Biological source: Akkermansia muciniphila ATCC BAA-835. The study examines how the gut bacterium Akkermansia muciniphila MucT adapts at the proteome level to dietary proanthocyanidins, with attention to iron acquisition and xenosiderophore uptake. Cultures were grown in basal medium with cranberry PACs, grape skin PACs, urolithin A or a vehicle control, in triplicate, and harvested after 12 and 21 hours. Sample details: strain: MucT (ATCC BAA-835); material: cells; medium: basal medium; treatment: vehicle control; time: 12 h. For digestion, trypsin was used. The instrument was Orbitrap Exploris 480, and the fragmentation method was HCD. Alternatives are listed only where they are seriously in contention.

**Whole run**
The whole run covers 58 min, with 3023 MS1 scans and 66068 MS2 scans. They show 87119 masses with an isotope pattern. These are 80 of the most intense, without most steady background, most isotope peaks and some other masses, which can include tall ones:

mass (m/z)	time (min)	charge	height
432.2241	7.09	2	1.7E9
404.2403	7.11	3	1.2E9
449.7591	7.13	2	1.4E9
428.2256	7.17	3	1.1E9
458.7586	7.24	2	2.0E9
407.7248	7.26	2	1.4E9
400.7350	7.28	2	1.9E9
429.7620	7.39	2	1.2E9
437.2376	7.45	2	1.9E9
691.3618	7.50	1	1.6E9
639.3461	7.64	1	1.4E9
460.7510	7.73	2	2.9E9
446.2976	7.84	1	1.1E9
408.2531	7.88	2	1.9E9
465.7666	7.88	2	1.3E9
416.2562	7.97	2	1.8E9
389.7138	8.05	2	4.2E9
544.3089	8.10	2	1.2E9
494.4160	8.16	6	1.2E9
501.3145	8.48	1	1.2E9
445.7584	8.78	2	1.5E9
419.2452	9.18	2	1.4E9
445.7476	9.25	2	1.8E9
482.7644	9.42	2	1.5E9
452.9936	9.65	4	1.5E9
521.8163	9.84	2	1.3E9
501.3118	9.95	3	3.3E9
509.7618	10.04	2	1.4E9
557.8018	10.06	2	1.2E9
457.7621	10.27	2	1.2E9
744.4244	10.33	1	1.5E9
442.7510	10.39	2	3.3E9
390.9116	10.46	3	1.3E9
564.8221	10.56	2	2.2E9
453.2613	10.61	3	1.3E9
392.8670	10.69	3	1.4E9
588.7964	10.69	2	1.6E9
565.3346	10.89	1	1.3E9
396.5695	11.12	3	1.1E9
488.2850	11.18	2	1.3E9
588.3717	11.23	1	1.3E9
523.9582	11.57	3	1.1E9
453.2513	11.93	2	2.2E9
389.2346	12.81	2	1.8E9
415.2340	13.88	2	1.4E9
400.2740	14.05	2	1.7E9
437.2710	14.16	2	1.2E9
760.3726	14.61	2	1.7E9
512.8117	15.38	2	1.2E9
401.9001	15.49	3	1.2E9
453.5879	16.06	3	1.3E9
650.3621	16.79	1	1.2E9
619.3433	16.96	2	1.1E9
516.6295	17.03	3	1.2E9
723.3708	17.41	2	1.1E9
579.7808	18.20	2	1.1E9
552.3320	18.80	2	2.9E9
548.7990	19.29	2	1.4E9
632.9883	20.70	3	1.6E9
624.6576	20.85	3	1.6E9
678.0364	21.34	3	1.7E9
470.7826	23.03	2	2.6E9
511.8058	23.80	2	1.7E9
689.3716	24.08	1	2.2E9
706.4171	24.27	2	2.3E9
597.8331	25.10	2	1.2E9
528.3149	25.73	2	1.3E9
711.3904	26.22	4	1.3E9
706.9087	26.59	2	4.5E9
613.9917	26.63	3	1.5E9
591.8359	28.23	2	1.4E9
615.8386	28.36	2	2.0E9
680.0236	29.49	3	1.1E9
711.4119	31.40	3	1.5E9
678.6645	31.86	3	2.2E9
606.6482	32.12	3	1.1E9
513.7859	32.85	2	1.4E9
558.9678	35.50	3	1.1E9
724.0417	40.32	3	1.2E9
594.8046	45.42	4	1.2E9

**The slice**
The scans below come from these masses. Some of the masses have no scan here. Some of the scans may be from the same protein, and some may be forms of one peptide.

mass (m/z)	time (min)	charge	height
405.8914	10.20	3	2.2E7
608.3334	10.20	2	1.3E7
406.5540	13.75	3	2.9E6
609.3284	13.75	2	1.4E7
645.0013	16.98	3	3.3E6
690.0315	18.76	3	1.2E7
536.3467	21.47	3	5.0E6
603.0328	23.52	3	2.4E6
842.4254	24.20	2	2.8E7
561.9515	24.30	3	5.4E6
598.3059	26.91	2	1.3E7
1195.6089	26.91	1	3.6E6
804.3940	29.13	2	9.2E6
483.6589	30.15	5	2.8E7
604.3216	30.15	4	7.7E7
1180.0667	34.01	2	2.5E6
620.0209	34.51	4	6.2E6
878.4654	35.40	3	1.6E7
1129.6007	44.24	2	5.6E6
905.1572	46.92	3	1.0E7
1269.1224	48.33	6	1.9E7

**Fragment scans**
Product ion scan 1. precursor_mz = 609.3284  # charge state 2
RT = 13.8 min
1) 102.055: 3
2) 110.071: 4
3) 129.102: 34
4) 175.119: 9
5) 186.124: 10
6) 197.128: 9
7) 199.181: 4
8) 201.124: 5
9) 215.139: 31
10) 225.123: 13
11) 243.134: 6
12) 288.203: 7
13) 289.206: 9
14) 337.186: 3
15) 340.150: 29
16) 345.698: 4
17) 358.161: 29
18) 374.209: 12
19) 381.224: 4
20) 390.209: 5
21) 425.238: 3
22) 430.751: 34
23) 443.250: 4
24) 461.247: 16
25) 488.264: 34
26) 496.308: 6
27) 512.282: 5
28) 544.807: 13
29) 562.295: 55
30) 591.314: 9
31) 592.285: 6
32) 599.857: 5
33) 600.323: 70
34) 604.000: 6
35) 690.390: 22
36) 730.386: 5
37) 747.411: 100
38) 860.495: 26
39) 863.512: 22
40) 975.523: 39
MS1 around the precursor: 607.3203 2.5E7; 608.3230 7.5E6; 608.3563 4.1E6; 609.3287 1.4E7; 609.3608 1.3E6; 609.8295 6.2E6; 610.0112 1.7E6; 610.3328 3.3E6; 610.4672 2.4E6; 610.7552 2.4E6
Fragment annotation: 175.119 y1 +R, 390.209 y3 +NT, 461.247 y4 +A, 562.295 y5 +T, 690.390 y6 +K, 345.698 y6++, 747.411 y7 +G, 374.209 y7++, 860.495 y8 +L, 430.751 y8++, 975.523 y9 +D, 488.264 y9++, 544.807 y10++ +L, 243.134 b2 +EL, 358.161 b3 +D, 337.186 y6-NH3++, 730.386 y7-NH3, 225.123 b2-H2O, 340.150 b3-H2O, 102.055 a1, 215.139 a2, 600.323 precursor-H2O++, 186.124 int. GK
Best match: ELDLGKTANTR
Assignment confidence: confident
Runners-up: none close

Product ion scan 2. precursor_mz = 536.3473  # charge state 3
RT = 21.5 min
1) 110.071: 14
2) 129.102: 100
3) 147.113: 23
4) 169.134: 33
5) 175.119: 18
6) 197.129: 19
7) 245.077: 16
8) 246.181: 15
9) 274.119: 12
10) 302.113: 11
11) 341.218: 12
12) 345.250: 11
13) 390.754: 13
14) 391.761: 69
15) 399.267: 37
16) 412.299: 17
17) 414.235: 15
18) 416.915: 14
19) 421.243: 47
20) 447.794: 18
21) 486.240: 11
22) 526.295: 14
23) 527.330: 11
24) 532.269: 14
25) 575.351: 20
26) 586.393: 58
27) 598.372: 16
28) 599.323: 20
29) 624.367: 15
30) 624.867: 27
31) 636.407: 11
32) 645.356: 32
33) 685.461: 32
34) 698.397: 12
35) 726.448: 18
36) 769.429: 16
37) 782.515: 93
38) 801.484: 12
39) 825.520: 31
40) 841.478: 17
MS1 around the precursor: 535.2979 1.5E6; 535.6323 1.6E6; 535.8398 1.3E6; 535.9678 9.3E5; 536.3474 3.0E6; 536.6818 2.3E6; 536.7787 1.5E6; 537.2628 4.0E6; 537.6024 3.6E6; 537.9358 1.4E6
Fragment annotation: 147.113 y1 +K, 246.181 y2 +V, 345.250 y3 +V, 586.393 y6 +GAI, 685.461 y7 +V, 782.515 y8 +P, 391.761 y8++, 598.372 y12++, 726.448 b7, 825.520 b8 +V, 575.351 b12++, 129.102 y1-H2O, 169.134 int. VP-CO, 197.129 int. VP, 341.218 int. VGAI, 414.235 int. VKGE
Best match: KALVKGEVPVGAIVVK
Assignment confidence: confident
Runners-up: none close

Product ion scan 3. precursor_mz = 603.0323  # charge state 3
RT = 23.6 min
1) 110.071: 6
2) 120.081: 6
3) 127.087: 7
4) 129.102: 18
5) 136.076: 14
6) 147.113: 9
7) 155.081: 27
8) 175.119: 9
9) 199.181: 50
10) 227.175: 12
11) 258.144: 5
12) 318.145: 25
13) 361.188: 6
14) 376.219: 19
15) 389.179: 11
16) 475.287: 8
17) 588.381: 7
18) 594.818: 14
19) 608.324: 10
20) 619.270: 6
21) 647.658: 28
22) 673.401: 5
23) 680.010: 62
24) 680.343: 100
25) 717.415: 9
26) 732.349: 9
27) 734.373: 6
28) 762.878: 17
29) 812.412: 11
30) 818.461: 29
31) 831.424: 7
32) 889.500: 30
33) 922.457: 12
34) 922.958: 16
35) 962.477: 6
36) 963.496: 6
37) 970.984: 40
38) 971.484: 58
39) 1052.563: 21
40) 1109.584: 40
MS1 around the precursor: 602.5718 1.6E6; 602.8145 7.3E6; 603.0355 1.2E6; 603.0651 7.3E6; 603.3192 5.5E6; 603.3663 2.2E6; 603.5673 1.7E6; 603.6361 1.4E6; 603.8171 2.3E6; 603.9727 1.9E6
Fragment annotation: 175.119 y1 +R, 673.401 y6
Best match: ALVKGEVPVGAIVVKDGR
Assignment confidence: tentative
Runners-up: LGIHARPAAQFVKLASK (doubtful)
Another sequence also explains some of the peaks.

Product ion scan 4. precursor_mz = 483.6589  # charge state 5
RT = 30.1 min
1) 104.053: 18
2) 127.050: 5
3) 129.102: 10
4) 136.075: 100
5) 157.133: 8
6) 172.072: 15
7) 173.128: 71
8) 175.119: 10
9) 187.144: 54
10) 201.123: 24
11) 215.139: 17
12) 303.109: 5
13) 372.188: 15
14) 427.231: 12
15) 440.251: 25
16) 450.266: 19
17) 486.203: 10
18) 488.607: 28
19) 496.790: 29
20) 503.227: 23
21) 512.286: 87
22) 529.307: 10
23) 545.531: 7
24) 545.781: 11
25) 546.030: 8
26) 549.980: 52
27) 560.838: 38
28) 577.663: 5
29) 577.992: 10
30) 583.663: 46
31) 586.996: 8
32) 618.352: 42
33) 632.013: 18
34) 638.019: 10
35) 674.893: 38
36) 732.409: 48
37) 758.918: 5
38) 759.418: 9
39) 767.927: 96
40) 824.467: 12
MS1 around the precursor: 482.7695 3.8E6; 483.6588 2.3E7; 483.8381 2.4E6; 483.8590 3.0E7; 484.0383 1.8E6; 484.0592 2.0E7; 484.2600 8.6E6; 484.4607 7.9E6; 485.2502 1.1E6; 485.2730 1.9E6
Fragment annotation: 175.119 y1 +R, 529.307 y5, 440.251 y8++ +GHR, 496.790 y9++ +L, 560.838 y10++ +K, 618.352 y11++ +D, 674.893 y12++ +L, 450.266 y12+++, 732.409 y13++ +D, 488.607 y13+++, 767.927 y14++ +A, 512.286 y14+++, 824.467 y15++ +L, 549.980 y15+++, 583.663 y16+++ +T, 638.019 y17+++ +Y, 201.123 b2 +SL, 372.188 b4 +GN, 503.227 b5 +M, 758.918 y14-H2O++, 759.418 y14-NH3++, 486.203 b5-NH3, 173.128 a2, 172.072 int. GN, 187.144 int. TL-CO, 215.139 int. TL, 104.053 immonium M, 136.075 immonium Y
Best match: SLGNMYTLADLDKLGHRPSAVR
Assignment confidence: confident
Runners-up: none close

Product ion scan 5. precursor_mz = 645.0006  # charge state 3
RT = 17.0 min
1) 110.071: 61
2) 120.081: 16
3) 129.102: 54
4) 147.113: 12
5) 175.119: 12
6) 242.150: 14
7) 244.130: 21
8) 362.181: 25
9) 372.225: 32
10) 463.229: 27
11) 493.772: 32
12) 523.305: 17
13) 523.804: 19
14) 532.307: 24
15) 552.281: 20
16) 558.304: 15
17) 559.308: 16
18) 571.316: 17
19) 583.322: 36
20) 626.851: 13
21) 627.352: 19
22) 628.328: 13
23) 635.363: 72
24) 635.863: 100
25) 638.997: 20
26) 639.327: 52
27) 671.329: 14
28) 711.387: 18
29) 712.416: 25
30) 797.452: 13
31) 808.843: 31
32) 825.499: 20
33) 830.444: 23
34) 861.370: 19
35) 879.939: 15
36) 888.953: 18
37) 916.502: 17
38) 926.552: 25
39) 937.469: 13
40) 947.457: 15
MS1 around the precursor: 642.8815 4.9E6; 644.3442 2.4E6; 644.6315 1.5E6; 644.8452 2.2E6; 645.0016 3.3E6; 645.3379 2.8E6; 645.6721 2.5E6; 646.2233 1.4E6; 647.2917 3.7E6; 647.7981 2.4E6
Fragment annotation: 175.119 y1 +R, 830.444 y8, 493.772 y9++ +R, 888.953 y17++, 947.457 b9, 552.281 b10++ +R, 879.939 b17++, 638.997 precursor-H2O+++, 639.327 precursor-NH3+++, 120.081 immonium F
Best match: RGAEFTVADRPVAETASR
Assignment confidence: tentative
Runners-up: none close

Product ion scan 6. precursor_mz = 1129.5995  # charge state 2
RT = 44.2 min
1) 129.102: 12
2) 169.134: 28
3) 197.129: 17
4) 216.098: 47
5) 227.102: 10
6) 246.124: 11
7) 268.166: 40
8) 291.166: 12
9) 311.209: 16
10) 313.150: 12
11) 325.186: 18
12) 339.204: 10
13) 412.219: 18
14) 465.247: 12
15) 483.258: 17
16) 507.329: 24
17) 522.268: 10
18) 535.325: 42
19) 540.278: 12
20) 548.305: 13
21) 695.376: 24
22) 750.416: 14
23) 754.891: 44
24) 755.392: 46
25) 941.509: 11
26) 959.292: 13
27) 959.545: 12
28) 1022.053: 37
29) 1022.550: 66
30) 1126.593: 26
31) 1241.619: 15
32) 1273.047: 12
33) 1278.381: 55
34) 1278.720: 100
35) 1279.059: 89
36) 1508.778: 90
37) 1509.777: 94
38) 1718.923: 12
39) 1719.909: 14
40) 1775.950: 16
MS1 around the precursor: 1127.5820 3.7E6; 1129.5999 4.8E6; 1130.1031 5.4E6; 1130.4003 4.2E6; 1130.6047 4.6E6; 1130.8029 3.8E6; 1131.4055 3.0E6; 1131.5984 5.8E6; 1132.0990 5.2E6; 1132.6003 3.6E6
Fragment annotation: 291.166 y3 +GSK, 548.305 y6 +SGL, 695.376 y7 +F, 941.509 y9 +FV, 1126.593 y11 +GQ, 1241.619 y12 +D, 1508.778 y15 +PGL, 754.891 y15++, 1718.923 y17 +PI, 1775.950 y18 +G, 1022.053 y21++ +PVA, 216.098 b2 +SQ, 313.150 b3 +P, 412.219 b4 +V, 483.258 b5 +A, 540.278 b6 +G, 750.416 b8 +PI, 129.102 y1-H2O, 465.247 b5-H2O, 522.268 b6-H2O, 268.166 int. PVA, 325.186 int. QPV, 339.204 int. AGPI, 535.325 int. PVAGPI, 755.392 y15++ isotope, 1022.550 y21++ isotope, 1509.777 y15 isotope
Best match: SQPVAGPIPGLDGQFVFSGLGSK
Assignment confidence: confident
Runners-up: none close

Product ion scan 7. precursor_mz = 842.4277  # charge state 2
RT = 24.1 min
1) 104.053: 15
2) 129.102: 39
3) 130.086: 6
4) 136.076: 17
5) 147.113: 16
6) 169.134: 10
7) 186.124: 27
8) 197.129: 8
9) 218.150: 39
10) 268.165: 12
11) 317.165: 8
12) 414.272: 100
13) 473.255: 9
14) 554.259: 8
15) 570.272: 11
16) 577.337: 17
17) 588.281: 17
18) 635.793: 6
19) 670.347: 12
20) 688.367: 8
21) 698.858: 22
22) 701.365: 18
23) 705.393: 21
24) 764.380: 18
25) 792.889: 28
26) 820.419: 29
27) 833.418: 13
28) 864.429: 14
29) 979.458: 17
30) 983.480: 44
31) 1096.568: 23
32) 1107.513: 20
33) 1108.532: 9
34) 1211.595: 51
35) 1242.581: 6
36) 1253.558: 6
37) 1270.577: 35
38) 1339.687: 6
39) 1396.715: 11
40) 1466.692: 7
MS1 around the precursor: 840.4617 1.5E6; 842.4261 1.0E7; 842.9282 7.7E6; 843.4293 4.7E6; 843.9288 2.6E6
Fragment annotation: 147.113 y1 +K, 218.150 y2 +A, 414.272 y4 +PV, 577.337 y5 +Y, 705.393 y6 +Q, 820.419 y7 +D, 983.480 y8 +Y, 1096.568 y9 +L, 1211.595 y10 +D, 1339.687 y11 +K, 670.347 y11++, 1396.715 y12 +G, 698.858 y12++, 764.380 y13++ +M, 792.889 y14++ +G, 473.255 b5, 588.281 b6 +D, 701.365 b7 +L, 864.429 b8 +Y, 979.458 b9 +D, 1107.513 b10 +Q, 554.259 b10++, 1270.577 b11 +Y, 635.793 b11++, 1466.692 b13 +PV, 130.086 y1-NH3, 688.367 y6-NH3, 570.272 b6-H2O, 1253.558 b11-NH3, 129.102 a2, 1242.581 a11, 833.418 precursor-H2O++, 169.134 int. PV-CO, 186.124 int. GK, 197.129 int. PV, 268.165 int. PVA, 317.165 int. MGK, 104.053 immonium M, 136.076 immonium Y
Best match: VGMGKDLYDQYPVAK
Assignment confidence: confident
Runners-up: none close

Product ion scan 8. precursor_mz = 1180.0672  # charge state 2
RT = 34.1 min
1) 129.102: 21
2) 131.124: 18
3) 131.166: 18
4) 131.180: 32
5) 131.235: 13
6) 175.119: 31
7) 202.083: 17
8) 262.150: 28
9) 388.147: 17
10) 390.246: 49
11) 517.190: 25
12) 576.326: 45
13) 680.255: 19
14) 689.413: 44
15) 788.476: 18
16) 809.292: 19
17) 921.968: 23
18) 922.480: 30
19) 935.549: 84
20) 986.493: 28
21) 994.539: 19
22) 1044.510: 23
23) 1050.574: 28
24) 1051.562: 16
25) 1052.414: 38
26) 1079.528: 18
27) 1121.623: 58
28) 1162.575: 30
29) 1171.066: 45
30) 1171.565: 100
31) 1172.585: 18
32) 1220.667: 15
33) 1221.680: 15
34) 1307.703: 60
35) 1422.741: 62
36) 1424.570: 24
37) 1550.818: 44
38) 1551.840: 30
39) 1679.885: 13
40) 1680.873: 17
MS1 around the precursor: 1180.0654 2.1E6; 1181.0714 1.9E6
Fragment annotation: 175.119 y1 +R, 262.150 y2 +S, 390.246 y3 +K, 576.326 y4 +W, 689.413 y5 +L, 788.476 y6 +V, 935.549 y7 +F, 1050.574 y8 +D, 1121.623 y9 +A, 1220.667 y10 +V, 1307.703 y11 +S, 1422.741 y12 +D, 1550.818 y13 +K, 1679.885 y14 +E, 921.968 y15++ +Y, 986.493 y16++ +E, 1079.528 y18++ +AD, 202.083 b2 +SN, 388.147 b4 +AD, 517.190 b5 +E, 680.255 b6 +Y, 809.292 b7 +E, 1052.414 b9 +KD, 1424.570 b13, 1171.066 precursor-H2O++, 1171.565 precursor-NH3++, 1221.680 y10 isotope
Best match: SNADEYEKDSVADFVLWKSR
Assignment confidence: confident
Runners-up: none close

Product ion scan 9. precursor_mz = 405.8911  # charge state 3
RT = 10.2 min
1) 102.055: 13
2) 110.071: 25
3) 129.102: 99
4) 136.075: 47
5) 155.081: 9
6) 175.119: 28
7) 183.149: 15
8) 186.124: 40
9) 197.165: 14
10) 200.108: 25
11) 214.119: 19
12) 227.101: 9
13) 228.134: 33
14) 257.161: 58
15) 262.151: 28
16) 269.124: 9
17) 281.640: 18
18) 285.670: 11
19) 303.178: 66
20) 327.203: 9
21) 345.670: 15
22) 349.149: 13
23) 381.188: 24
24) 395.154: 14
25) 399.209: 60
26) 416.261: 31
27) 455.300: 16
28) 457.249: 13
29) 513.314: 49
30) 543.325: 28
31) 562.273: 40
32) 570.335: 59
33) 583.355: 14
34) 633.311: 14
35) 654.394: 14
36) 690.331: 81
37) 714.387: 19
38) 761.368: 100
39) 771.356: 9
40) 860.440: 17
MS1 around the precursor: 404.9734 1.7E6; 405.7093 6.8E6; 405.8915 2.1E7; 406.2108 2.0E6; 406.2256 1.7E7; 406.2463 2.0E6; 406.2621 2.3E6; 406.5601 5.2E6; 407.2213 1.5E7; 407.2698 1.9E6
Fragment annotation: 175.119 y1 +R, 262.151 y2 +S, 399.209 y3 +H, 200.108 y3++, 562.273 y4 +Y, 281.640 y4++, 633.311 y5 +A, 690.331 y6 +G, 345.670 y6++, 761.368 y7 +A, 381.188 y7++, 860.440 y8 +V, 455.300 b4, 583.355 b6 +AG, 654.394 b7 +A, 186.124 int. NV-CO, 214.119 int. NV, 228.134 int. LN, 327.203 int. LNV, 110.071 immonium H, 136.075 immonium Y
Best match: KLNVAGAYHSR
Assignment confidence: confident
Runners-up: none close

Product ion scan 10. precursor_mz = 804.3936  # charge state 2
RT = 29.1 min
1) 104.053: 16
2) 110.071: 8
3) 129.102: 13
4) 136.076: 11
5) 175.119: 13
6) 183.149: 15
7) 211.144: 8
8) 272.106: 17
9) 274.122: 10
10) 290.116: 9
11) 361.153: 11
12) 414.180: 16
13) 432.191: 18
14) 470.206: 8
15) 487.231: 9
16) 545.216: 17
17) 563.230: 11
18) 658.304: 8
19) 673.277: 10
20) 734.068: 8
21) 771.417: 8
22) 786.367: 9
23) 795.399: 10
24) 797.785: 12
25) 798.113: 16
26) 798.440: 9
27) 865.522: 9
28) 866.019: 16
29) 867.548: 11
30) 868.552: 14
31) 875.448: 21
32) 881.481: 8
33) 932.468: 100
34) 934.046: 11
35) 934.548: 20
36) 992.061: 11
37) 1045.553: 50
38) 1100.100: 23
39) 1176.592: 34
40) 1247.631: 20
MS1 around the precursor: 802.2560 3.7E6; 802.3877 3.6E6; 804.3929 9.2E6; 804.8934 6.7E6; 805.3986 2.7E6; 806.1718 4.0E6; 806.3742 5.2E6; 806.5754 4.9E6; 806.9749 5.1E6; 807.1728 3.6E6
Fragment annotation: 875.448 y8, 932.468 y9 +G, 1045.553 y10 +I, 1176.592 y11 +M, 1247.631 y12 +A, 290.116 b3 +GTM, 361.153 b4 +A, 432.191 b5 +A, 563.230 b6 +M, 129.102 y1-H2O, 272.106 b3-H2O, 414.180 b5-H2O, 545.216 b6-H2O, 658.304 b7-H2O, 274.122 int. MAA, 104.053 immonium M
Best match: GTMAAMIGGTDENVIK
Assignment confidence: fairly confident
Runners-up: none close

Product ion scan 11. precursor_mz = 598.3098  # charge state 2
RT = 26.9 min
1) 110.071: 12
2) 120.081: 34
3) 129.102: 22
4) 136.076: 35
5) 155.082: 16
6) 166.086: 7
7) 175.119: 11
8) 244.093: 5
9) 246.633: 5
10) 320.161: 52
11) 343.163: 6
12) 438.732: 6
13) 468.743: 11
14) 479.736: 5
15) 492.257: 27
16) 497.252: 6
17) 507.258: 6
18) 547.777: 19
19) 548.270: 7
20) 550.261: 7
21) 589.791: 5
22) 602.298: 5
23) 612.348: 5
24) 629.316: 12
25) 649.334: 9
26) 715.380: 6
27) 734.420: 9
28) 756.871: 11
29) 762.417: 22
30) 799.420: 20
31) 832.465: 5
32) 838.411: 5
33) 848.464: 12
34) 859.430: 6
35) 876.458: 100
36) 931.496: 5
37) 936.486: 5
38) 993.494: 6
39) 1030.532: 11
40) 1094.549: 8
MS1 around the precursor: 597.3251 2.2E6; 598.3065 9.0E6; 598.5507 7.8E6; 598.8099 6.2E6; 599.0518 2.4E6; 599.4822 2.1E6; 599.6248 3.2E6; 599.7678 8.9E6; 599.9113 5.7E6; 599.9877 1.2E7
Fragment annotation: 166.086 y1 +F, 320.161 y3 +PG, 931.496 y8, 550.261 b4, 649.334 b5 +V, 762.417 b6 +I, 876.458 b7 +N, 438.732 b7++, 1030.532 b9 +PG, 859.430 b7-NH3, 507.258 b9-NH3++, 734.420 a6, 848.464 a7, 589.791 precursor-NH3++, 155.082 int. PG, 120.081 immonium F, 136.076 immonium Y
Best match: YTERVINPGF
Assignment confidence: confident
Runners-up: none close
Probable co-eluting peptide: MKNEVLYGDFVTGHGIHPGYR, 4+, precursor 598.30. Ions: 175.119 y1, 492.257 y4, 602.298 b5, 629.316 y5, 715.380 b6, 799.420 y7, 936.486 y8, 1094.549 y10

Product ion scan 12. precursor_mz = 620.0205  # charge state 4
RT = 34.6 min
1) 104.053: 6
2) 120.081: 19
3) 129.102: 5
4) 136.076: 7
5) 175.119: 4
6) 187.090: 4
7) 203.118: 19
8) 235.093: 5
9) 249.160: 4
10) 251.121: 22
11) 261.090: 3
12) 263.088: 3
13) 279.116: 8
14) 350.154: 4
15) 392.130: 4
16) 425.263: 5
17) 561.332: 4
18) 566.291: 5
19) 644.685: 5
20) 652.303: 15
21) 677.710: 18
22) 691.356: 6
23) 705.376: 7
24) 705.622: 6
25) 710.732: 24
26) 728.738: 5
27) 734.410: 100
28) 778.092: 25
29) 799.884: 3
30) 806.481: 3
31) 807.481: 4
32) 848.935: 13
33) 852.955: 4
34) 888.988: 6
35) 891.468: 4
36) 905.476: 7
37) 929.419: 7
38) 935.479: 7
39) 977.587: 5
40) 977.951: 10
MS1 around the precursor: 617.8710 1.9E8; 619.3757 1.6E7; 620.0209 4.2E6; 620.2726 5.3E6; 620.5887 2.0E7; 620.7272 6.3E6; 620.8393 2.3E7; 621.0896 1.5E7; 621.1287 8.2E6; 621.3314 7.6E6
Fragment annotation: 175.119 y1 +R, 799.884 y12++, 929.419 y15++ +GSD, 977.951 y16++ +P, 652.303 y16+++, 263.088 b2 +MM, 392.130 b3 +E, 235.093 a2, 104.053 immonium M, 120.081 immonium F
Best match: MMEMPGSDEWFMRQAMKESR
Assignment confidence: fairly confident
Runners-up: none close

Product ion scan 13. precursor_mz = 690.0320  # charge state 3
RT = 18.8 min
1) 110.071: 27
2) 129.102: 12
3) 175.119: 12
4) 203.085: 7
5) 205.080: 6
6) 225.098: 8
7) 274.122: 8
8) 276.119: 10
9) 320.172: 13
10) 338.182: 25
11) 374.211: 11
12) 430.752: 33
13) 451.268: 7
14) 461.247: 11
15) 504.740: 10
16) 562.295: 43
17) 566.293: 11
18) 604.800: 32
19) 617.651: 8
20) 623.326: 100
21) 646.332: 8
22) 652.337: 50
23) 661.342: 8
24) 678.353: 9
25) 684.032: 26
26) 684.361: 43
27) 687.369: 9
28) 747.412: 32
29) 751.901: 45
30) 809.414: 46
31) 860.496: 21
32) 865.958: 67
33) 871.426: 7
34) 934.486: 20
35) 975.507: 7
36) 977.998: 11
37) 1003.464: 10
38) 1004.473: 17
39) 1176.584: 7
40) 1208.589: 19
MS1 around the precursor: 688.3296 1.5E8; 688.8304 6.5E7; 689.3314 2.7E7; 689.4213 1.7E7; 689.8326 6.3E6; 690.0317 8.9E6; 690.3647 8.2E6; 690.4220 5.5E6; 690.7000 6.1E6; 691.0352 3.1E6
Against scan 1, the neutral mass is about 850.43 Da heavier. Shared peaks include that scan's y1, y4, y5, y7, y7++, y8 and y8++. Shifted by that mass: that scan's b3 to 1208.589 (b10 here).
Fragment annotation: 175.119 y1 +R, 461.247 y4 +ANT, 562.295 y5 +T, 747.412 y7 +GK, 374.211 y7++, 860.496 y8 +L, 430.752 y8++, 751.901 y13++, 809.414 y14++ +D, 865.958 y15++ +L, 934.486 y16++ +H, 623.326 y16+++, 977.998 y17++ +S, 338.182 b3 +LSH, 451.268 b4 +L, 566.293 b5 +D, 1208.589 b10, 604.800 b10++, 661.342 b11++ +L, 320.172 b3-H2O, 652.337 b11-H2O++, 684.032 precursor-H2O+++, 684.361 precursor-NH3+++, 225.098 int. SH, 110.071 immonium H
Best match: LSHLDERELDLGKTANTR
Assignment confidence: confident
Runners-up: none close

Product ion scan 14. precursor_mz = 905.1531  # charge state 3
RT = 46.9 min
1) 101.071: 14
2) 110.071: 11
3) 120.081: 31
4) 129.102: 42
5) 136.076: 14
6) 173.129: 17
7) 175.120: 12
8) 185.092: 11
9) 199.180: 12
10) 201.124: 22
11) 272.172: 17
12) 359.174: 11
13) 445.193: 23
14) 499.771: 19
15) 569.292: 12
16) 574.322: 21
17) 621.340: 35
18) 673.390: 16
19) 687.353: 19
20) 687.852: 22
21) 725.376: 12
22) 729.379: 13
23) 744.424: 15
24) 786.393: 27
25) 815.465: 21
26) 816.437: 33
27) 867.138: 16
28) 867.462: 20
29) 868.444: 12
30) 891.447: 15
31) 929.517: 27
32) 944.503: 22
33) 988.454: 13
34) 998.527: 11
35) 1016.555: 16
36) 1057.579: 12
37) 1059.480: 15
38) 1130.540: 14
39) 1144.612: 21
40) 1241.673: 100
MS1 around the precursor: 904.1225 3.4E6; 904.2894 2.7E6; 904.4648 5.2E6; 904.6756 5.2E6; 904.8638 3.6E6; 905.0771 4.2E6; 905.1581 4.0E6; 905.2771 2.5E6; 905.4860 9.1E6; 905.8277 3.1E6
Fragment annotation: 574.322 y5, 673.390 y6 +V, 744.424 y7 +A, 815.465 y8 +A, 944.503 y9 +E, 1057.579 y10 +L, 1144.612 y11 +S, 1241.673 y12 +P, 621.340 y12++, 816.437 b7, 929.517 b8 +I, 1016.555 b9 +S, 687.353 b12++ +IED, 129.102 y1-H2O, 998.527 b9-H2O, 499.771 b9-H2O++, 173.129 int. TV-CO, 185.092 int. PS, 201.124 int. TV, 445.193 int. SIED, 569.292 int. PSLEAA, 687.852 b12++ isotope
Best match: IC[+71.0371]KEATVISIEDVPSLEAAVAELNK
Assignment confidence: leaning
Runners-up: none close

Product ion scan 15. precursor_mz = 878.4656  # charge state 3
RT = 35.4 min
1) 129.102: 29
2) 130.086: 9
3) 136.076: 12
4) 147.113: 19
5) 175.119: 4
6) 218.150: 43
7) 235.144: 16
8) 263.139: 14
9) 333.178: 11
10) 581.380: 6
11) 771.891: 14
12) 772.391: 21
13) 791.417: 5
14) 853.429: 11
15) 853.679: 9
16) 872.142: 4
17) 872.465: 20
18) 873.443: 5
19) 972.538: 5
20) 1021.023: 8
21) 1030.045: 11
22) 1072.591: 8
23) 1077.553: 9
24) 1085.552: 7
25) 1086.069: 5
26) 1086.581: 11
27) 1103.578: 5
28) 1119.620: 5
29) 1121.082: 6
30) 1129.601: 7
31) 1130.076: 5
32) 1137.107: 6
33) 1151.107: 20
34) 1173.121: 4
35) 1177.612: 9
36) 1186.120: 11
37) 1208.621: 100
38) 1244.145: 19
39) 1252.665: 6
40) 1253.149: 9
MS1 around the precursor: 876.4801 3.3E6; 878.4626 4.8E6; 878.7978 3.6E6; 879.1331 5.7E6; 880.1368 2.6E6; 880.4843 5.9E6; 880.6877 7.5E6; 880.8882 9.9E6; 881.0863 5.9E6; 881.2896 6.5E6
Fragment annotation: 147.113 y1 +K, 218.150 y2 +A, 333.178 y3 +D, 1186.120 y21++, 263.139 b2 +YV, 1030.045 b18++, 1086.581 b19++ +L, 1151.107 b20++ +E, 1208.621 b21++ +D, 1244.145 b22++ +A, 129.102 y1-H2O, 130.086 y1-NH3, 1085.552 y19-NH3++, 1121.082 y20-NH3++, 1177.612 y21-NH3++, 235.144 a2, 872.465 precursor-H2O+++, 136.076 immonium Y
Best match: YVLAGGYYRRPLNFTLSSLEDAK
Assignment confidence: fairly confident
Runners-up: none close

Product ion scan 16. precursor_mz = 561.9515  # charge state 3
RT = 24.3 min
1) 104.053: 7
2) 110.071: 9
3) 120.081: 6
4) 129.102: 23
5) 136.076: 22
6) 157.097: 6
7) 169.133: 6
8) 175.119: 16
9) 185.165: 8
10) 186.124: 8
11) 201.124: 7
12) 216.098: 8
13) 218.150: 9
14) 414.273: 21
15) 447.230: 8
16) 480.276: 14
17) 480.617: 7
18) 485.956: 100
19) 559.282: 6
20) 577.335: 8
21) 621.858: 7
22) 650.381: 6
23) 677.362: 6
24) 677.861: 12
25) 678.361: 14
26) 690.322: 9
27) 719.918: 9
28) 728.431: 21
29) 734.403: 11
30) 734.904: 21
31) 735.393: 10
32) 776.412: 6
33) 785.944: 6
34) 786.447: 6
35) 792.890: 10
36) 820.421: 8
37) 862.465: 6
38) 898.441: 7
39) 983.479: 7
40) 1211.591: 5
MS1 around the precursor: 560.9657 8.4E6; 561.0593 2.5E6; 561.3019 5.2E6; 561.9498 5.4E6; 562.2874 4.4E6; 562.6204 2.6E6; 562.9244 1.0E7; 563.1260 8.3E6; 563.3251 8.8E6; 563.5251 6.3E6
The same neutral mass as scan 7, at another charge and at about the same time. Recurring here: scan 7's y2, y4, y5, y7, y8, y10 and y14++.
Fragment annotation: 218.150 y2 +AK, 414.273 y4 +PV, 577.335 y5 +Y, 820.421 y7 +DQ, 983.479 y8 +Y, 1211.591 y10 +DL, 792.890 y14++, 157.097 b2 +VG, 201.124 y2-NH3, 129.102 a2, 104.053 immonium M, 136.076 immonium Y
Best match: VGMGKDLYDQYPVAK
Assignment confidence: confident
Runners-up: none close

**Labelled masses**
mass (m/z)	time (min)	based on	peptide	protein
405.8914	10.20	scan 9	KLNVAGAYHSR	Malonyl CoA-acyl carrier protein transacylase (B2UL55)
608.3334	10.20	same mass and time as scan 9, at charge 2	KLNVAGAYHSR	Malonyl CoA-acyl carrier protein transacylase (B2UL55)
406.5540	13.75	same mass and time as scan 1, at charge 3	ELDLGKTANTR	cysS
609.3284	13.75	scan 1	ELDLGKTANTR	cysS
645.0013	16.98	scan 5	RGAEFTVADRPVAETASR (uncertain)	FAD dependent oxidoreductase (B2UQ85), if the peptide is right
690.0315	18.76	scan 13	LSHLDERELDLGKTANTR	cysS
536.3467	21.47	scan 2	KALVKGEVPVGAIVVK	tadA
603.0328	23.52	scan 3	ALVKGEVPVGAIVVKDGR (uncertain)	tadA, if the peptide is right
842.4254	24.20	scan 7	VGMGKDLYDQYPVAK	Malonyl CoA-acyl carrier protein transacylase (B2UL55)
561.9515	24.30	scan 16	VGMGKDLYDQYPVAK	Malonyl CoA-acyl carrier protein transacylase (B2UL55)
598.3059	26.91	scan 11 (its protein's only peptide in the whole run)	YTERVINPGF	Ferripyochelin binding protein (Fbp) (B2UQ68) (rests on one peptide)
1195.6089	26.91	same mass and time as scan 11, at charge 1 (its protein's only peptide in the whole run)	YTERVINPGF	Ferripyochelin binding protein (Fbp) (B2UQ68) (rests on one peptide)
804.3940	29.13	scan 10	GTMAAMIGGTDENVIK	Malonyl CoA-acyl carrier protein transacylase (B2UL55)
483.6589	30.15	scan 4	SLGNMYTLADLDKLGHRPSAVR	cysS
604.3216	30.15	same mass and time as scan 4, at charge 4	SLGNMYTLADLDKLGHRPSAVR	cysS
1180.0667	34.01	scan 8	SNADEYEKDSVADFVLWKSR	cysS
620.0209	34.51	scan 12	MMEMPGSDEWFMRQAMKESR	tadA
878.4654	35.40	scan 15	YVLAGGYYRRPLNFTLSSLEDAK	cysS
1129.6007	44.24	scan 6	SQPVAGPIPGLDGQFVFSGLGSK	FAD dependent oxidoreductase (B2UQ85)
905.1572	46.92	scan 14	IC[+71.0371]KEATVISIEDVPSLEAAVAELNK (uncertain)	Malonyl CoA-acyl carrier protein transacylase (B2UL55), if the peptide is right
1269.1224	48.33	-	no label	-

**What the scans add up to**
- Scans 1, 4, 8, 13 and 15: 5 peptides of Cysteine--tRNA ligase (cysS, B2UQX2). These scans cover residues 155-192 and 277-321 of its 471 residues.
- Scans 2 and 12: 2 peptides of tRNA-specific adenosine deaminase (tadA, B2UR34). These scans cover residues 6-41 of its 181 residues. Scan 3 may belong here too.
- Scans 7, 9, 10 and 16: 3 peptides of Malonyl CoA-acyl carrier protein transacylase (Amuc_1507, B2UL55). These scans cover residues 15-29, 130-145 and 189-199 of its 308 residues. Scan 14 may belong here too.